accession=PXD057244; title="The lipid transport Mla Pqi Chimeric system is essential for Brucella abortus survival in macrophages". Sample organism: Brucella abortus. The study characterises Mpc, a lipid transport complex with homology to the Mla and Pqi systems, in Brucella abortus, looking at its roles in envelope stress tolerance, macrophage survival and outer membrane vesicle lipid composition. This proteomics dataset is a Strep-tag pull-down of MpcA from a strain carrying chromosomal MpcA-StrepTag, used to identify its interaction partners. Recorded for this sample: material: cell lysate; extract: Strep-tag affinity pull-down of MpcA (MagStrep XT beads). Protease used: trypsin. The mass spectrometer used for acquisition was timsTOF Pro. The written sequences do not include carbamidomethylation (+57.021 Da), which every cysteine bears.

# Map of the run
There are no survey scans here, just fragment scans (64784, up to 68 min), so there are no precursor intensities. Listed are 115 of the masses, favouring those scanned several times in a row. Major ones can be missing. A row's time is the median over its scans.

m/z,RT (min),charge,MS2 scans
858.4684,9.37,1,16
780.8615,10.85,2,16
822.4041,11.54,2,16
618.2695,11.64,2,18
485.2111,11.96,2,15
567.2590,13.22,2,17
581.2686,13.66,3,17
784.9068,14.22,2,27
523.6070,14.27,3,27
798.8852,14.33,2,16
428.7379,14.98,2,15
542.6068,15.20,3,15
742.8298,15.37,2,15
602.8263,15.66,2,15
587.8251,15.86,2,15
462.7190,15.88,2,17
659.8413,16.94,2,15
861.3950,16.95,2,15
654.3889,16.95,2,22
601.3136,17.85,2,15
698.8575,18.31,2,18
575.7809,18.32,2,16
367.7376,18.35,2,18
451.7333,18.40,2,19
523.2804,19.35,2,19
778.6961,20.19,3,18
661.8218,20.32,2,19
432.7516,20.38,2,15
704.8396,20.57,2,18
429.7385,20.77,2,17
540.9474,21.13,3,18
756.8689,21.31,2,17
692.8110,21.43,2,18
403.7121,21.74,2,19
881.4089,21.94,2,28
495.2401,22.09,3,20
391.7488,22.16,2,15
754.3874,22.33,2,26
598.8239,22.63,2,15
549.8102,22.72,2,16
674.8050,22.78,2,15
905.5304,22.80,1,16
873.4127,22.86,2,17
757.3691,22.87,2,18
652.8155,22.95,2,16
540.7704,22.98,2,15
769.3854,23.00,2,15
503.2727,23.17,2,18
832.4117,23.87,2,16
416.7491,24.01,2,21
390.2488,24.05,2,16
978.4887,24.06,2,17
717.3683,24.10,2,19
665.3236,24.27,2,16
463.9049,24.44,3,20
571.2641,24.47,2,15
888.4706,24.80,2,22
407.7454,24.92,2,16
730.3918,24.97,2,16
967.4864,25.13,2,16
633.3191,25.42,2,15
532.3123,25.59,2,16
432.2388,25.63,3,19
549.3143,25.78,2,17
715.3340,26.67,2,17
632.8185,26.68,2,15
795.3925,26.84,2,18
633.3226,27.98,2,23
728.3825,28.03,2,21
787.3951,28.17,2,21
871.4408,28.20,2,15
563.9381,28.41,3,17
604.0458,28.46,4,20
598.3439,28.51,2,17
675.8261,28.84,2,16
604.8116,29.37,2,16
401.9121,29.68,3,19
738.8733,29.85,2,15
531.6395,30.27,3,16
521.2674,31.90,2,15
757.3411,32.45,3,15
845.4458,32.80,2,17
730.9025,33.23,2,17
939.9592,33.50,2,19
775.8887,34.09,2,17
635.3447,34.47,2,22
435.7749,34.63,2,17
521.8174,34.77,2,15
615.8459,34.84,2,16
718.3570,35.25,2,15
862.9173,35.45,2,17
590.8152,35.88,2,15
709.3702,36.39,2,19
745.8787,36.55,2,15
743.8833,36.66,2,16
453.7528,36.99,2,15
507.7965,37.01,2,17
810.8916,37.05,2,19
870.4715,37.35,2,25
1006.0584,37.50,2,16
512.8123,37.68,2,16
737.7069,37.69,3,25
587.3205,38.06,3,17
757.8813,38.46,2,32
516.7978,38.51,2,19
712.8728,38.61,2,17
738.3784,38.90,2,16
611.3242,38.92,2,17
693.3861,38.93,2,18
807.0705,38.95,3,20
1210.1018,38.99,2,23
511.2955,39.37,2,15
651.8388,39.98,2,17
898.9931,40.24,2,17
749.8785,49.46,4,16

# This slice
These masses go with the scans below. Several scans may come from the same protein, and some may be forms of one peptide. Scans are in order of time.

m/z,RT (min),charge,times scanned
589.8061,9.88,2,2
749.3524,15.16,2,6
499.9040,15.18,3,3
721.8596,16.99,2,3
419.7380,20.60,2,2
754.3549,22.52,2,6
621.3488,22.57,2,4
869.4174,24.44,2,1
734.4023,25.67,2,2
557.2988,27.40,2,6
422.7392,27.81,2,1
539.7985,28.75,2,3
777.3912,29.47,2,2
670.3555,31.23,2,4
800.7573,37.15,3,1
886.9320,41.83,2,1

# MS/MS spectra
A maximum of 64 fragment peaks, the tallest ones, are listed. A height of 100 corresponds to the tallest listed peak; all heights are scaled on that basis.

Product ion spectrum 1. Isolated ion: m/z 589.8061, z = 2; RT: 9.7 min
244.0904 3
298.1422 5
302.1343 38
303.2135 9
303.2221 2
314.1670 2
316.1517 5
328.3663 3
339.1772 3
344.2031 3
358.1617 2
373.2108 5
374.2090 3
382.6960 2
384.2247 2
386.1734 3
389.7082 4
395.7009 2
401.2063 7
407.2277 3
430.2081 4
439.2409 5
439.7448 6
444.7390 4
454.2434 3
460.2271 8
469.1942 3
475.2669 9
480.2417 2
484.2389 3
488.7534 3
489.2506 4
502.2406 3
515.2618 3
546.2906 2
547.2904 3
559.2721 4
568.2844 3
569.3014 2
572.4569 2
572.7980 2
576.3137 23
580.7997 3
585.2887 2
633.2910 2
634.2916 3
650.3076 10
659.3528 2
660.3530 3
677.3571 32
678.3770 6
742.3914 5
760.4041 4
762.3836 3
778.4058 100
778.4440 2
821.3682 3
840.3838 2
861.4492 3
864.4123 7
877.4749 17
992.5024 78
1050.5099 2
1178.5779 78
Annotation: 303.2135 = y2, 475.2669 = y4, 576.3137 = y5, 677.3571 = y6, 339.1772 = y6++, 778.4058 = y7, 389.7082 = y7++, 877.4749 = y8, 439.2409 = y8++, 992.5024 = y9, 546.2906 = y10++, 302.1343 = b3, 401.2063 = b4, 659.3528 = y6-H2O, 760.4041 = y7-H2O, 484.2389 = b5-H2O, 585.2887 = b6-H2O, 373.2108 = a4, 580.7997 = prec-H2O++, 298.1422 = internal-DVT-H2O, 316.1517 = internal-DVT, 430.2081 = internal-TGDR
Possible sequences:
* SVDVTTTGDRK (99%)
From: Bacterial surface antigen (D15) domain-containing protein (BruAb1_0048, Q57FW8)

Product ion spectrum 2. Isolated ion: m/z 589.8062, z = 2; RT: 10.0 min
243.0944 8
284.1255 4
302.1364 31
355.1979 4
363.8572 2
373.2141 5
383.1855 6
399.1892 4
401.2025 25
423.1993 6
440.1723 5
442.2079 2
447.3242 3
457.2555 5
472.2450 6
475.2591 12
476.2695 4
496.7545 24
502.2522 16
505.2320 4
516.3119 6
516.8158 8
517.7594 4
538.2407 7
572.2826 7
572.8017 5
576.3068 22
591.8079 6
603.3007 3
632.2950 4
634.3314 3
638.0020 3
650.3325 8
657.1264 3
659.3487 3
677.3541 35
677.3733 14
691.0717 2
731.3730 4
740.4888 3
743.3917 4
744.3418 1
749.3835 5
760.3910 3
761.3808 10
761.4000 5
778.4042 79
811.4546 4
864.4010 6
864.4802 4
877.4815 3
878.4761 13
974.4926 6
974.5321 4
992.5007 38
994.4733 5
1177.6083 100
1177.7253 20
Same precursor as scan 1 and at about the same time. Shared peaks include scan 1's b3, b4, y4, y5, y6, y7, y8 and y9.
Annotation: 475.2591 = y4, 576.3068 = y5, 677.3541 = y6, 778.4042 = y7, 877.4815 = y8, 992.5007 = y9, 496.7545 = y9++, 302.1364 = b3, 401.2025 = b4, 502.2522 = b5, 603.3007 = b6, 761.3808 = b8, 457.2555 = y4-H2O, 659.3487 = y6-H2O, 760.3910 = y7-H2O, 974.4926 = y9-H2O, 284.1255 = b3-H2O, 383.1855 = b4-H2O
Possible sequences:
* SVDVTTTGDRK (99%)
From: Bacterial surface antigen (D15) domain-containing protein (BruAb1_0048, Q57FW8)

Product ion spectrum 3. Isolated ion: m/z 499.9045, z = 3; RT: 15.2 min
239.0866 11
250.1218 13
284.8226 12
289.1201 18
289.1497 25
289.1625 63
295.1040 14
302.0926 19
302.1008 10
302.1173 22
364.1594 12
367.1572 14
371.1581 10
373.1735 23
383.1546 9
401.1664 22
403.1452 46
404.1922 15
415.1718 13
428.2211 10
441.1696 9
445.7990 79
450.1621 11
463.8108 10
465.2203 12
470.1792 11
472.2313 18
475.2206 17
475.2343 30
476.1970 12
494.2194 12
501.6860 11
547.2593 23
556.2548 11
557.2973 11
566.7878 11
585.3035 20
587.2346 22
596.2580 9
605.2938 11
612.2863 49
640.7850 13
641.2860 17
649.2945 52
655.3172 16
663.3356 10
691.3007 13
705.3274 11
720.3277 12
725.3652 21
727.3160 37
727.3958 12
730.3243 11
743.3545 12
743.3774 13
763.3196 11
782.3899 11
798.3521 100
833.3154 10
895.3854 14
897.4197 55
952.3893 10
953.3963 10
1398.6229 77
Annotation: 289.1625 = y2, 404.1922 = y3, 475.2206 = y4, 612.2863 = y5, 727.3160 = y6, 364.1594 = y6++, 798.3521 = y7, 897.4197 = y8, 556.2548 = y10++, 649.2945 = y12++, 1398.6229 = y13, 547.2593 = y10-H2O++, 640.7850 = y12-NH3++, 691.3007 = y13-NH3++, 596.2580 = b12-H2O++, 494.2194 = prec-NH3+++, 302.1008 = internal-GED, 401.1664 = internal-GEDV, 403.1452 = internal-TGED, 641.2860 = y12-NH3++ isotope
Possible sequences:
* VTGEDVVADHADNR (99%)
From: Bacterial surface antigen (D15) domain-containing protein (BruAb1_0048, Q57FW8)

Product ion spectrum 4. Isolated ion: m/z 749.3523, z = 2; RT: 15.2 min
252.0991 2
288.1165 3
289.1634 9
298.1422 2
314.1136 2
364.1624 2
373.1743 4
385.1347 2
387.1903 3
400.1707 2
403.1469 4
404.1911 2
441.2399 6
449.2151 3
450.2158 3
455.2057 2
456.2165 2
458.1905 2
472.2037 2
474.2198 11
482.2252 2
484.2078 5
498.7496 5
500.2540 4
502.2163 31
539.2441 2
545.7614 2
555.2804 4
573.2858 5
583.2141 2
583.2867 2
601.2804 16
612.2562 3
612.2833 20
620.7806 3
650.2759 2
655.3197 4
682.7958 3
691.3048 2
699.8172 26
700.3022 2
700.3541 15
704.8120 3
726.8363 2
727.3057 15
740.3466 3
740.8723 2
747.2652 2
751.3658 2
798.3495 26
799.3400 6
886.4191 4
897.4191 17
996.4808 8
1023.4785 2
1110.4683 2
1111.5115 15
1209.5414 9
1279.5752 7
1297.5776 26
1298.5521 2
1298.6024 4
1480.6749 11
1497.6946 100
Same neutral mass as scan 3, at another charge and at about the same time. Shared peaks include scan 3's y2, y3, y5, y6, y7 and y8.
Annotation: 289.1634 = y2, 404.1911 = y3, 612.2833 = y5, 727.3057 = y6, 798.3495 = y7, 897.4191 = y8, 449.2151 = y8++, 996.4808 = y9, 498.7496 = y9++, 1111.5115 = y10, 620.7806 = y11++, 1297.5776 = y12, 699.8172 = y13++, 387.1903 = b4, 502.2163 = b5, 601.2804 = b6, 700.3541 = b7, 886.4191 = b9, 1023.4785 = b10, 1209.5414 = b12, 458.1905 = y4-NH3, 1279.5752 = y12-H2O, 691.3048 = y13-NH3++, 484.2078 = b5-H2O, 474.2198 = a5, 573.2858 = a6, 740.3466 = prec-H2O++, 1497.6946 = prec, 403.1469 = internal-TGED
Possible sequences:
* VTGEDVVADHADNR (99%)
From: Bacterial surface antigen (D15) domain-containing protein (BruAb1_0048, Q57FW8)

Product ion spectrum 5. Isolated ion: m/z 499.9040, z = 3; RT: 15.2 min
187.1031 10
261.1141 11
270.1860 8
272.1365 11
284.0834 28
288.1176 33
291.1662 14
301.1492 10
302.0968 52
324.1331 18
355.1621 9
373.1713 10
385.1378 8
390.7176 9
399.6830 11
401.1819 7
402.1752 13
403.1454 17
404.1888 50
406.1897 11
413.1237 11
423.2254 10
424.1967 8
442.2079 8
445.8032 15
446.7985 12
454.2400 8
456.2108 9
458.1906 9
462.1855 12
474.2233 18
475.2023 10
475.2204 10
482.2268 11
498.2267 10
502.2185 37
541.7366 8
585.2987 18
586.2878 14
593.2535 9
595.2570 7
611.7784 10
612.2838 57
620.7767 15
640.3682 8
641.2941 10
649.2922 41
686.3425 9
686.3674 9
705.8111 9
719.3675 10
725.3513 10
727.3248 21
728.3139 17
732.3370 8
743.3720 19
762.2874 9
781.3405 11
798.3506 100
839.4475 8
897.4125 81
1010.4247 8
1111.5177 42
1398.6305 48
Same neutral mass as scan 4, in a different charge state and at about the same time. Recurring here: that scan's b5, y3, y5, y7, y8, y10 and y11++.
Annotation: 404.1888 = y3, 475.2204 = y4, 612.2838 = y5, 727.3248 = y6, 798.3506 = y7, 399.6830 = y7++, 897.4125 = y8, 1111.5177 = y10, 620.7767 = y11++, 649.2922 = y12++, 1398.6305 = y13, 502.2185 = b5, 272.1365 = y2-NH3, 458.1906 = y4-NH3, 595.2570 = y5-NH3, 611.7784 = y11-H2O++, 474.2233 = a5, 288.1176 = internal-TGE, 302.0968 = internal-GED, 324.1331 = internal-ADH, 403.1454 = internal-TGED
Possible sequences:
* VTGEDVVADHADNR (99%)
From: Bacterial surface antigen (D15) domain-containing protein (BruAb1_0048, Q57FW8)

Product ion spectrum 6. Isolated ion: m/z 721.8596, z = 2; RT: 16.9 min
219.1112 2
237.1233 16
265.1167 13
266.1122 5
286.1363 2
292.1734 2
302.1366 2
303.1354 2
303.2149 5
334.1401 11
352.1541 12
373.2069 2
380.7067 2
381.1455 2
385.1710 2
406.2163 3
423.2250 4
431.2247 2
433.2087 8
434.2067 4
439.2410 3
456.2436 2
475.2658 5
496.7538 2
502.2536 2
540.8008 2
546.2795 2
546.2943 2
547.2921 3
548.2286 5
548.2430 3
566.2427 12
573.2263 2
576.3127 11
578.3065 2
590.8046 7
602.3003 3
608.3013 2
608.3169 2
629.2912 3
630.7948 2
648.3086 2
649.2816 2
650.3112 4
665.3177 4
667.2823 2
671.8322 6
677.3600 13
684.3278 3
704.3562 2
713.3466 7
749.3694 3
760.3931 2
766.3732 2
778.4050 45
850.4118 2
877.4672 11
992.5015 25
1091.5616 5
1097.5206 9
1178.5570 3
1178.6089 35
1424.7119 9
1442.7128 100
Compared with scan 2, this peptide measures about 264.11 Da heavier. The peaks in common include scan 2's y4, y5, y6, y7, y8, y9 and y9++. Shifted by that mass: scan 2's b3 to 566.2427 (b5 here), b4 to 665.3177 (b6 here), b5 to 766.3732 (b7 here).
Annotation: 303.2149 = y2, 475.2658 = y4, 576.3127 = y5, 677.3600 = y6, 778.4050 = y7, 877.4672 = y8, 439.2410 = y8++, 992.5015 = y9, 496.7538 = y9++, 1091.5616 = y10, 546.2943 = y10++, 1178.6089 = y11, 265.1167 = b2, 352.1541 = b3, 566.2427 = b5, 665.3177 = b6, 766.3732 = b7, 760.3931 = y7-H2O, 380.7067 = y7-H2O++, 334.1401 = b3-H2O, 433.2087 = b4-H2O, 548.2286 = b5-H2O, 237.1233 = a2, 713.3466 = prec-NH3++, 1442.7128 = prec, 302.1366 = internal-SVD
Possible sequences:
* TYSVDVTTTGDRK (99%)
From: Bacterial surface antigen (D15) domain-containing protein (BruAb1_0048, Q57FW8)

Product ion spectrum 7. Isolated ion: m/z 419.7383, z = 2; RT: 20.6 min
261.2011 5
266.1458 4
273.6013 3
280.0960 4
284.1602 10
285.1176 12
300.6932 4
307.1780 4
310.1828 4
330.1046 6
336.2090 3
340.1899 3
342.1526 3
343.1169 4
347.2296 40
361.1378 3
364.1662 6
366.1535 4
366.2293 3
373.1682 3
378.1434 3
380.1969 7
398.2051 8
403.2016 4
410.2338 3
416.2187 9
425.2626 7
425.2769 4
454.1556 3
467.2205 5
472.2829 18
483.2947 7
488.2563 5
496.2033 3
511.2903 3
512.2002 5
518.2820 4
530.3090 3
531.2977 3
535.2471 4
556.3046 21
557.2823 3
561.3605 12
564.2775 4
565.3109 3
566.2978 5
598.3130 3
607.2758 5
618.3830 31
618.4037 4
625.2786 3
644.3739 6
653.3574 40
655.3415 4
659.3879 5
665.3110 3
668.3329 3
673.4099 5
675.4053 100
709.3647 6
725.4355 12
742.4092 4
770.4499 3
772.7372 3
Annotation: 347.2296 = y3, 561.3605 = y5, 618.3830 = y6, 675.4053 = y7, 300.6932 = y6-H2O++
Possible sequences:
* YGGTISIK (98%)
From: Bacterial surface antigen (D15) domain-containing protein (BruAb1_0048, Q57FW8)

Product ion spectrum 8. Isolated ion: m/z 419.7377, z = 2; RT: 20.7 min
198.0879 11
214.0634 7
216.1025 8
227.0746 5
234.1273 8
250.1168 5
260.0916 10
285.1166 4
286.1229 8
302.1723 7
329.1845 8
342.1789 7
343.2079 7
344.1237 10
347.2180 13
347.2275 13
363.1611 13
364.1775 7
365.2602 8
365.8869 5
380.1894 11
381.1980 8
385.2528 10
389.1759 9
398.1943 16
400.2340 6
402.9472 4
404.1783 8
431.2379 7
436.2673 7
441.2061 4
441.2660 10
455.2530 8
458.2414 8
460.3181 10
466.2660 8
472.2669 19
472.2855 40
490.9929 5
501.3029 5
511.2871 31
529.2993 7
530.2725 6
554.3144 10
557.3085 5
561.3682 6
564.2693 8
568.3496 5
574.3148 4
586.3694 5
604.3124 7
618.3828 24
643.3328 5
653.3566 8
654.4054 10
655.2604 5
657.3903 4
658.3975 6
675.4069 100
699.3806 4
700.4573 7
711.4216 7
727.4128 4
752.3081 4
The same precursor as scan 7 and at about the same time. The peaks in common include scan 7's y3, y5, y6 and y7.
Annotation: 347.2275 = y3, 460.3181 = y4, 561.3682 = y5, 618.3828 = y6, 675.4069 = y7, 657.3903 = y7-H2O, 250.1168 = a3, 302.1723 = internal-TIS, 329.1845 = internal-GGTI
Possible sequences:
* YGGTISIK (99%)
From: Bacterial surface antigen (D15) domain-containing protein (BruAb1_0048, Q57FW8)

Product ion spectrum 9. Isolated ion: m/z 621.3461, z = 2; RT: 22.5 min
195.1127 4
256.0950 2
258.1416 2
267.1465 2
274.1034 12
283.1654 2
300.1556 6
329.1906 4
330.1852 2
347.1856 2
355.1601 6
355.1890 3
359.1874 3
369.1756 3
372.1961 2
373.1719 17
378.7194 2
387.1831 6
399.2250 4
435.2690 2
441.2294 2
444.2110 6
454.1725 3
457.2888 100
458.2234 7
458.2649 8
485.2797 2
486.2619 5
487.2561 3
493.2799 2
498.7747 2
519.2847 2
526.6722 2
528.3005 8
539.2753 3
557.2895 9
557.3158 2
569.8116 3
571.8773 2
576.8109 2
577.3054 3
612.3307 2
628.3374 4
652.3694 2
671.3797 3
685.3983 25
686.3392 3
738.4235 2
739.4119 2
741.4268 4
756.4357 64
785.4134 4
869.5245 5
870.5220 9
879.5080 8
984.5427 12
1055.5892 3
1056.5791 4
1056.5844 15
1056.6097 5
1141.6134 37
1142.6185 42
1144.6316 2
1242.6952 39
Annotation: 457.2888 = y4, 685.3983 = y6, 756.4357 = y7, 378.7194 = y7++, 869.5245 = y8, 435.2690 = y8++, 984.5427 = y9, 1055.5892 = y10, 528.3005 = y10++, 1142.6185 = y11, 258.1416 = b3, 373.1719 = b4, 486.2619 = b5, 557.2895 = b6, 785.4134 = b8, 738.4235 = y7-H2O, 739.4119 = y7-NH3, 519.2847 = y10-H2O++, 355.1601 = b4-H2O, 539.2753 = b6-H2O, 652.3694 = b7-H2O, 458.2649 = a5, 612.3307 = prec-H2O++, 256.0950 = internal-SAD-H2O, 274.1034 = internal-SAD, 300.1556 = internal-ADI
Possible sequences:
* VSADIALDPGRK (99%)
From: Bacterial surface antigen (D15) domain-containing protein (BruAb1_0048, Q57FW8)

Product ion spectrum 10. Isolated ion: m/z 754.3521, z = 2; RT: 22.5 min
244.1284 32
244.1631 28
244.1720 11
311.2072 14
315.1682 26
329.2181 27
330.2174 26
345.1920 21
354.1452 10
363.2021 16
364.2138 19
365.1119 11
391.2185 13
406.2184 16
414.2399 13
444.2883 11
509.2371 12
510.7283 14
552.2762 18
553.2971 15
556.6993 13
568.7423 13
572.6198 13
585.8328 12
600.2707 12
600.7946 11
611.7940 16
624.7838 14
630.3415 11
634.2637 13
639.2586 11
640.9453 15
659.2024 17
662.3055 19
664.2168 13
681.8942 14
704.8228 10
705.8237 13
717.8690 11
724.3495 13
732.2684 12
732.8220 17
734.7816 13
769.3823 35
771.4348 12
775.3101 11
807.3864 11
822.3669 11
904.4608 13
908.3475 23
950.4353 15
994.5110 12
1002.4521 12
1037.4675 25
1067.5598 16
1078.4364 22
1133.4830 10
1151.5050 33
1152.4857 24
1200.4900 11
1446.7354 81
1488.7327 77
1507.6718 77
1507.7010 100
Annotation: 244.1631 = y2, 822.3669 = y7, 950.4353 = y8, 1037.4675 = y9, 1151.5050 = y11, 704.8228 = y14++, 244.1284 = b3, 414.2399 = b5, 1002.4521 = b11, 1133.4830 = y11-H2O, 1507.7010 = prec
Possible sequences:
* VSGIGGSQDNSFDPK (90%)
From: Bacterial surface antigen (D15) domain-containing protein (BruAb1_0048, Q57FW8)

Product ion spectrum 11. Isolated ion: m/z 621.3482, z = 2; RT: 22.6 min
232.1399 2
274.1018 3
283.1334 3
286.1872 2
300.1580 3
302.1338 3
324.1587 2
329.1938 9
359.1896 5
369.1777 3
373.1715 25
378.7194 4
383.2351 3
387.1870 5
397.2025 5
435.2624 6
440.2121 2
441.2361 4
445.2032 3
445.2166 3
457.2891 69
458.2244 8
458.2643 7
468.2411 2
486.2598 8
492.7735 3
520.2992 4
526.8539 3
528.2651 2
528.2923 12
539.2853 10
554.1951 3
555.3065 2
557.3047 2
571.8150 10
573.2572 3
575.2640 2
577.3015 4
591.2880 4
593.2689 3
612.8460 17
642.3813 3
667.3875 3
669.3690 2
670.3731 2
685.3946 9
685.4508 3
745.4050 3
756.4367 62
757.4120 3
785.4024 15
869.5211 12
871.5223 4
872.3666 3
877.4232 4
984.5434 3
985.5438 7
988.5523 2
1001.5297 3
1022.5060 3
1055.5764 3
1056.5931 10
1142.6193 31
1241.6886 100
Same precursor as scan 9 and at about the same time. Shared peaks include scan 9's y7, y7++, y8, y8++, y9, y10, y10++ and y11.
Annotation: 457.2891 = y4, 685.3946 = y6, 756.4367 = y7, 378.7194 = y7++, 869.5211 = y8, 435.2624 = y8++, 984.5434 = y9, 492.7735 = y9++, 1055.5764 = y10, 528.2923 = y10++, 1142.6193 = y11, 571.8150 = y11++, 373.1715 = b4, 486.2598 = b5, 670.3731 = b7, 785.4024 = b8, 286.1872 = y2-NH3, 667.3875 = y6-H2O, 468.2411 = b5-H2O, 539.2853 = b6-H2O, 642.3813 = a7, 757.4120 = a8, 1241.6886 = prec, 274.1018 = internal-SAD, 387.1870 = internal-SADI
Possible sequences:
* VSADIALDPGRK (99%)
From: Bacterial surface antigen (D15) domain-containing protein (BruAb1_0048, Q57FW8)

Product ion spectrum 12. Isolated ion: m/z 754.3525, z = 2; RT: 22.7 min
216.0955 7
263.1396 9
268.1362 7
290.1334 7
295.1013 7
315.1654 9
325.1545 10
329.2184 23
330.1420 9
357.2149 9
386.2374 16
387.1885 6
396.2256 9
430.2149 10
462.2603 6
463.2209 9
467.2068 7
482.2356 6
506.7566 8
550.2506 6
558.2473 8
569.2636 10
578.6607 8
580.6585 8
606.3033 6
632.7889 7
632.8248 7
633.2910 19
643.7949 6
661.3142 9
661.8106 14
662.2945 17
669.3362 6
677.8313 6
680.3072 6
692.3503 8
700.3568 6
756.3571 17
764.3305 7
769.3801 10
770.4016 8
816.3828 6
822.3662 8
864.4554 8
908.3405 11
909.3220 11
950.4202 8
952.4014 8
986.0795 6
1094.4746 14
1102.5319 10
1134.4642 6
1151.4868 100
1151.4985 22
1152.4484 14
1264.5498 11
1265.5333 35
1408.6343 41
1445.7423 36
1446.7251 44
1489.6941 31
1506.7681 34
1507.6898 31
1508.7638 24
Same precursor as scan 10 and at about the same time. Shared peaks include that scan's y7, y8 and y11.
Annotation: 822.3662 = y7, 950.4202 = y8, 1094.4746 = y10, 1151.4985 = y11, 632.7889 = y12++, 661.3142 = y13++, 1408.6343 = y14, 357.2149 = b4, 1264.5498 = b13, 467.2068 = y8-NH3++, 1134.4642 = y11-NH3, 396.2256 = b5-H2O, 329.2184 = a4, 661.8106 = y13++ isotope
Possible sequences:
* VSGIGGSQDNSFDPK (99%)
From: Bacterial surface antigen (D15) domain-containing protein (BruAb1_0048, Q57FW8)

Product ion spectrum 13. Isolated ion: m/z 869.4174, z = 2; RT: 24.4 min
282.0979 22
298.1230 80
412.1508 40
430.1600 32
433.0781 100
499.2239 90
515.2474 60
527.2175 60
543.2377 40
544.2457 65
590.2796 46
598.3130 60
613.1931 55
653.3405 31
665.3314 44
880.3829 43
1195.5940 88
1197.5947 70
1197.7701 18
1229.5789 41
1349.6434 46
Annotation: 1195.5940 = y11, 598.3130 = y11++, 430.1600 = b4, 543.2377 = b5, 412.1508 = b4-H2O, 515.2474 = a5
Possible sequences:
* EANDIPPDTEIPNNAK (60%)
From: Bacterial surface antigen (D15) domain-containing protein (BruAb1_0048, Q57FW8), if the peptide is right

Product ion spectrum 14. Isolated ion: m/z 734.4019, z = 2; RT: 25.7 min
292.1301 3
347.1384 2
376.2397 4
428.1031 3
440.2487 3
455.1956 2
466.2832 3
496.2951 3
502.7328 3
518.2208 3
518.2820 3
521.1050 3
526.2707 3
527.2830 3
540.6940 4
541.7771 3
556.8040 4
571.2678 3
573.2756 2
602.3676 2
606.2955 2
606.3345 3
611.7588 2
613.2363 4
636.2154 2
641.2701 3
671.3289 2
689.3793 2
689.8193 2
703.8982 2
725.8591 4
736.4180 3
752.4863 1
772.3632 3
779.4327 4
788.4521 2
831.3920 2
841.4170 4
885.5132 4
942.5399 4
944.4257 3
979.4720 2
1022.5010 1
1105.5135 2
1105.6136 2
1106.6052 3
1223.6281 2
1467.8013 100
Annotation: 602.3676 = y6, 788.4521 = y8, 885.5132 = y9, 942.5399 = y10, 1105.6136 = y11, 526.2707 = b4, 1467.8013 = prec
Possible sequences:
* KAYYGPVSVVGTAR (90%)
From: Bacterial surface antigen (D15) domain-containing protein (BruAb1_0048, Q57FW8)

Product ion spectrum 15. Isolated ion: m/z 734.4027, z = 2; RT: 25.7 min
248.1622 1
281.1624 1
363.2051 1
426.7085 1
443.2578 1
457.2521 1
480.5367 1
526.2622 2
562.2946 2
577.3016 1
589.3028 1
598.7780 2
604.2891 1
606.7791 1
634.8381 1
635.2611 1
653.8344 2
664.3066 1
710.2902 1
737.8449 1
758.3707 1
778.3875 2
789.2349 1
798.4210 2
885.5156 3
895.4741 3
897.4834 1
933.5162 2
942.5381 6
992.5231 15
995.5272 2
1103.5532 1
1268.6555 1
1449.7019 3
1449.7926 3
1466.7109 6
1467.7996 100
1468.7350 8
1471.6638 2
Same precursor as scan 14 and at about the same time. Recurring here: scan 14's b4, y9 and y10.
Annotation: 885.5156 = y9, 443.2578 = y9++, 942.5381 = y10, 1268.6555 = y12, 634.8381 = y12++, 363.2051 = b3, 526.2622 = b4, 1467.7996 = prec
Possible sequences:
* KAYYGPVSVVGTAR (90%)
From: Bacterial surface antigen (D15) domain-containing protein (BruAb1_0048, Q57FW8)

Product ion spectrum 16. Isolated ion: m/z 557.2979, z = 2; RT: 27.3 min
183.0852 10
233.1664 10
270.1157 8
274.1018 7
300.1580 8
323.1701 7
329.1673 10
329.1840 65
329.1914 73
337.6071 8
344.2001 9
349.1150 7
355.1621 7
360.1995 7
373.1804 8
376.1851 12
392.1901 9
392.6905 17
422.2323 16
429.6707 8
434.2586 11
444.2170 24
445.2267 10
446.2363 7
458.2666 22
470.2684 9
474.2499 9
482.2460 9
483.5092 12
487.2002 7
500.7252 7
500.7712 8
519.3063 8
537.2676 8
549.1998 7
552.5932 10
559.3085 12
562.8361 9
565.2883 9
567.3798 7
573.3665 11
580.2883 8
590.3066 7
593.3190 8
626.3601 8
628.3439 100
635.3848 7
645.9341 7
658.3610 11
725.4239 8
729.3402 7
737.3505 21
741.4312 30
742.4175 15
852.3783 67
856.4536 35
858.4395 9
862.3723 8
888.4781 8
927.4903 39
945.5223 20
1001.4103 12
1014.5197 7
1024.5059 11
Against scan 9, the neutral mass is about 128.10 Da lighter. Shifted by that mass: scan 9's y4 to 329.1914 (y3 here), y7 to 628.3439 (y6 here), y8 to 741.4312 (y7 here), y9 to 856.4536 (y8 here), y10 to 927.4903 (y9 here).
Annotation: 329.1914 = y3, 444.2170 = y4, 628.3439 = y6, 741.4312 = y7, 856.4536 = y8, 927.4903 = y9, 1014.5197 = y10, 355.1621 = b4-H2O, 274.1018 = internal-SAD, 300.1580 = internal-ADI
Possible sequences:
* VSADIALDPGR (99%)
From: Bacterial surface antigen (D15) domain-containing protein (BruAb1_0048, Q57FW8)

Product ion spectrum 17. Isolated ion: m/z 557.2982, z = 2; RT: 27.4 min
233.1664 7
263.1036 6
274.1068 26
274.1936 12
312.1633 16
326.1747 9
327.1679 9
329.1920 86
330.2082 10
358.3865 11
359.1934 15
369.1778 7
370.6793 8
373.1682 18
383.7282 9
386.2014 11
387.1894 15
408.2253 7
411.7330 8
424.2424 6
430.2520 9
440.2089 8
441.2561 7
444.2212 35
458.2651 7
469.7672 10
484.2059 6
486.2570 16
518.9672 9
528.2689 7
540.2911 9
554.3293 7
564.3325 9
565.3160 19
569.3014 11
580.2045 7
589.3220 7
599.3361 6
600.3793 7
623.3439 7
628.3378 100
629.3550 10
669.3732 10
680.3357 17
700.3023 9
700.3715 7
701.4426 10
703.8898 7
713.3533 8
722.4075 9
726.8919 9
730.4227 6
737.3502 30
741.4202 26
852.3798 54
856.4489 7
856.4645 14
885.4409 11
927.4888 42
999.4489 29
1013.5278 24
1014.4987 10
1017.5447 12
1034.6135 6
The same precursor as scan 16 and at about the same time. Recurring here: scan 16's y3, y4, y6, y7, y8 and y9.
Annotation: 329.1920 = y3, 444.2212 = y4, 628.3378 = y6, 741.4202 = y7, 856.4489 = y8, 927.4888 = y9, 373.1682 = b4, 486.2570 = b5, 312.1633 = y3-NH3
Possible sequences:
* VSADIALDPGR (99%)
From: Bacterial surface antigen (D15) domain-containing protein (BruAb1_0048, Q57FW8)

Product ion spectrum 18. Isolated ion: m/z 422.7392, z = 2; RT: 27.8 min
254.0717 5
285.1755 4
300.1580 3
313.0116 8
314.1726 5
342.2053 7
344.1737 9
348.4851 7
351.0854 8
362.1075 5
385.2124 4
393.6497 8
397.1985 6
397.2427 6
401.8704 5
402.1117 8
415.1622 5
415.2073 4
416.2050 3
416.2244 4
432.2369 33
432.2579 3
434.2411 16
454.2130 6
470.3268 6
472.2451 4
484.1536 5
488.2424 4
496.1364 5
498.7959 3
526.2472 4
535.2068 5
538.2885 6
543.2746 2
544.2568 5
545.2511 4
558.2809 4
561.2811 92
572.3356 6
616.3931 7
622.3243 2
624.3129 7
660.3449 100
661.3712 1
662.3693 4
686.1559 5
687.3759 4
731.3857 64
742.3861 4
Annotation: 432.2369 = y3, 561.2811 = y4, 660.3449 = y5, 731.3857 = y6, 344.1737 = y2-NH3, 415.2073 = y3-NH3, 543.2746 = y4-H2O, 544.2568 = y4-NH3, 300.1580 = internal-AVE
Possible sequences:
* LAVEAWR (99%)
From: Bacterial surface antigen (D15) domain-containing protein (BruAb1_0048, Q57FW8)

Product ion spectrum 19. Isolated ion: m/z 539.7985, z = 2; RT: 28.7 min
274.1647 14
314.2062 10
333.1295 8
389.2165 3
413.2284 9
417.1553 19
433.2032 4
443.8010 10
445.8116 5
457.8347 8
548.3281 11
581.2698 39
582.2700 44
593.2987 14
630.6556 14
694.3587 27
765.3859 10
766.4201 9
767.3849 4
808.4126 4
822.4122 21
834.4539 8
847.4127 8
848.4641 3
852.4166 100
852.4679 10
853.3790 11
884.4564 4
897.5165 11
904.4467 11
Annotation: 581.2698 = y5, 765.3859 = y7, 852.4166 = y8, 314.2062 = b3
Possible sequences:
* ILSALYGEGR (90%)
From: Bacterial surface antigen (D15) domain-containing protein (BruAb1_0048, Q57FW8)

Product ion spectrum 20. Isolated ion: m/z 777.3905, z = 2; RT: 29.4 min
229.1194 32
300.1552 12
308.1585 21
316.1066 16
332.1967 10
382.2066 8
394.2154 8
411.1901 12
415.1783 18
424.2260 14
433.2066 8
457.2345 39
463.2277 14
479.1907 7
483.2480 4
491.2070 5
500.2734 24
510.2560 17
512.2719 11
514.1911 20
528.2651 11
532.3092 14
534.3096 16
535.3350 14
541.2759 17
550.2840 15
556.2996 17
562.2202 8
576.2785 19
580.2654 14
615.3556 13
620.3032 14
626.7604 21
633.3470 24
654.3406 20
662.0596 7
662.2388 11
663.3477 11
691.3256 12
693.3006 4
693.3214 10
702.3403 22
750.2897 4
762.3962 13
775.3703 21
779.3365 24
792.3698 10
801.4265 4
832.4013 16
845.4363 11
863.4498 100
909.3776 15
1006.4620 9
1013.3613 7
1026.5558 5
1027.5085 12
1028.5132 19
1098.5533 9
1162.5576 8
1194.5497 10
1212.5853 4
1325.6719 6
Annotation: 332.1967 = y3, 532.3092 = y5, 633.3470 = y6, 762.3962 = y7, 863.4498 = y8, 1212.5853 = y11, 1325.6719 = y12, 229.1194 = b2, 457.2345 = b4, 528.2651 = b5, 691.3256 = b6, 792.3698 = b7, 615.3556 = y6-H2O, 845.4363 = y8-H2O, 1194.5497 = y11-H2O, 654.3406 = y12-H2O++, 510.2560 = b5-H2O, 500.2734 = a5, 300.1552 = internal-LDA
Possible sequences:
* EVLDAYTETSINAK (99%)
From: Bacterial surface antigen (D15) domain-containing protein (BruAb1_0048, Q57FW8)

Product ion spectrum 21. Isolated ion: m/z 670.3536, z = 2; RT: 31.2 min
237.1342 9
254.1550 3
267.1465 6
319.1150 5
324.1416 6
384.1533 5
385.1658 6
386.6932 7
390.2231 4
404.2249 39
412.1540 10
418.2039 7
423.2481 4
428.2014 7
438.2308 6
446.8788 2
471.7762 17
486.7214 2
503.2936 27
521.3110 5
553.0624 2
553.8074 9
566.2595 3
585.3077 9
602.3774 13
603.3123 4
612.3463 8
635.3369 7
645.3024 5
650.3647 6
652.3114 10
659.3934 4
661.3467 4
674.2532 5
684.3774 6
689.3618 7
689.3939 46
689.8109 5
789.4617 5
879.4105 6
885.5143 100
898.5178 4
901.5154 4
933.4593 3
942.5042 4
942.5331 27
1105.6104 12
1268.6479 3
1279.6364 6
Compared with scan 14, this peptide measures about 128.10 Da lighter. The peaks in common include that scan's y9, y10 and y11.
Annotation: 404.2249 = y4, 503.2936 = y5, 689.3939 = y7, 885.5143 = y9, 942.5331 = y10, 471.7762 = y10++, 1105.6104 = y11, 1268.6479 = y12, 661.3467 = prec-H2O++, 384.1533 = internal-YYG
Possible sequences:
* AYYGPVSVVGTAR (99%)
From: Bacterial surface antigen (D15) domain-containing protein (BruAb1_0048, Q57FW8)

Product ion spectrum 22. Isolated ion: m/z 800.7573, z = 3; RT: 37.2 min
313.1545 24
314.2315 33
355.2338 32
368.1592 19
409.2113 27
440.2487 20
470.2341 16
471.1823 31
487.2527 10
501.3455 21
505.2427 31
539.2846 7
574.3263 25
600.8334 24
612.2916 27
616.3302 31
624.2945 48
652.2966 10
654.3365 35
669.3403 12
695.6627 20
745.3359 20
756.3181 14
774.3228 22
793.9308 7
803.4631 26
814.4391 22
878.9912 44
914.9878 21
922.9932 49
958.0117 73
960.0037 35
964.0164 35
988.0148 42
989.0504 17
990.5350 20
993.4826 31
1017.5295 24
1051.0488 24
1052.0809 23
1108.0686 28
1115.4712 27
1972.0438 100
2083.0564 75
Annotation: 501.3455 = y5, 803.4631 = y9, 793.9308 = y17++, 878.9912 = y19++, 958.0117 = y21++, 1972.0438 = y22, 1051.0488 = y23++, 814.4391 = b9, 2083.0564 = y23-H2O, 539.2846 = b6-H2O, 313.1545 = internal-PASG, 355.2338 = internal-AGLL
Possible sequences:
* SVIEGASGLVSDADKPASGSAGLLAK (90%)
From: Bacterial surface antigen (D15) domain-containing protein (BruAb1_0048, Q57FW8)

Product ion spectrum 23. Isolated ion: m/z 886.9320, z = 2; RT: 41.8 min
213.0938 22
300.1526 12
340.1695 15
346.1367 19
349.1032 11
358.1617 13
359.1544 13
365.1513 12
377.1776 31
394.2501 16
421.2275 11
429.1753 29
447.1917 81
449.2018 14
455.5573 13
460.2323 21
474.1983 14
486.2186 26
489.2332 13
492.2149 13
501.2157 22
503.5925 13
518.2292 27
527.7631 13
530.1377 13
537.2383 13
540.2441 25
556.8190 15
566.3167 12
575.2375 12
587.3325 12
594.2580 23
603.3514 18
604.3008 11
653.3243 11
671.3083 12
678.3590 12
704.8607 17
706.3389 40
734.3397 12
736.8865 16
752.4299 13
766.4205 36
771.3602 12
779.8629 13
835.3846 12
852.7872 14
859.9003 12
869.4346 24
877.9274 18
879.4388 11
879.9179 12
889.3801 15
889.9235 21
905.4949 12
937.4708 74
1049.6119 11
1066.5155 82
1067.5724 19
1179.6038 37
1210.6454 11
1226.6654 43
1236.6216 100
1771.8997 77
Annotation: 377.1776 = y3, 540.2441 = y4, 653.3243 = y5, 766.4205 = y6, 937.4708 = y8, 1066.5155 = y9, 1179.6038 = y10, 1236.6216 = y11, 704.8607 = y13++, 706.3389 = b7, 835.3846 = b8, 460.2323 = y8-H2O++, 346.1367 = b3-H2O, 447.1917 = b4-H2O, 518.2292 = b5-H2O, 575.2375 = b6-H2O, 877.9274 = prec-NH3++, 300.1526 = internal-GLE
Possible sequences:
* DFTTAGLEGNLLYDSR isolated at M+1 (99%)
From: Bacterial surface antigen (D15) domain-containing protein (BruAb1_0048, Q57FW8)

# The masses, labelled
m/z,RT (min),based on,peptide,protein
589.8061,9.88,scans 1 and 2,SVDVTTTGDRK,Bacterial surface antigen (D15) domain-containing protein (Q57FW8)
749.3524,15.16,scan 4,VTGEDVVADHADNR,Bacterial surface antigen (D15) domain-containing protein (Q57FW8)
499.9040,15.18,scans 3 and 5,VTGEDVVADHADNR,Bacterial surface antigen (D15) domain-containing protein (Q57FW8)
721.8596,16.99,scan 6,TYSVDVTTTGDRK,Bacterial surface antigen (D15) domain-containing protein (Q57FW8)
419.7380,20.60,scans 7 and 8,YGGTISIK,Bacterial surface antigen (D15) domain-containing protein (Q57FW8)
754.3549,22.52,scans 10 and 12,VSGIGGSQDNSFDPK,Bacterial surface antigen (D15) domain-containing protein (Q57FW8)
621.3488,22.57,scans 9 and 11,VSADIALDPGRK,Bacterial surface antigen (D15) domain-containing protein (Q57FW8)
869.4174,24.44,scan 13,EANDIPPDTEIPNNAK (uncertain),"Bacterial surface antigen (D15) domain-containing protein (Q57FW8), if the peptide is right"
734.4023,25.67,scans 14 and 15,KAYYGPVSVVGTAR,Bacterial surface antigen (D15) domain-containing protein (Q57FW8)
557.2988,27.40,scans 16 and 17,VSADIALDPGR,Bacterial surface antigen (D15) domain-containing protein (Q57FW8)
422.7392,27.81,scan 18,LAVEAWR,Bacterial surface antigen (D15) domain-containing protein (Q57FW8)
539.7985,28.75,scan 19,ILSALYGEGR,Bacterial surface antigen (D15) domain-containing protein (Q57FW8)
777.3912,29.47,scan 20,EVLDAYTETSINAK,Bacterial surface antigen (D15) domain-containing protein (Q57FW8)
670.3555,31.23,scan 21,AYYGPVSVVGTAR,Bacterial surface antigen (D15) domain-containing protein (Q57FW8)
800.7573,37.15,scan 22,SVIEGASGLVSDADKPASGSAGLLAK,Bacterial surface antigen (D15) domain-containing protein (Q57FW8)
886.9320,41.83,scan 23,DFTTAGLEGNLLYDSR isolated at M+1,Bacterial surface antigen (D15) domain-containing protein (Q57FW8)

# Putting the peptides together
- Scans 1, 2, 3, 4, 5, 6, 7, 8, 9, 10, 11, 12, 14, 15, 16, 17, 18, 19, 20, 21, 22 and 23: 14 peptides of Bacterial surface antigen (D15) domain-containing protein (BruAb1_0048, Q57FW8). These scans cover residues 42-54, 65-90, 98-115, 192-198, 207-245, 348-362, 393-406 and 439-454 of its 639 residues. Scan 13 may belong here too.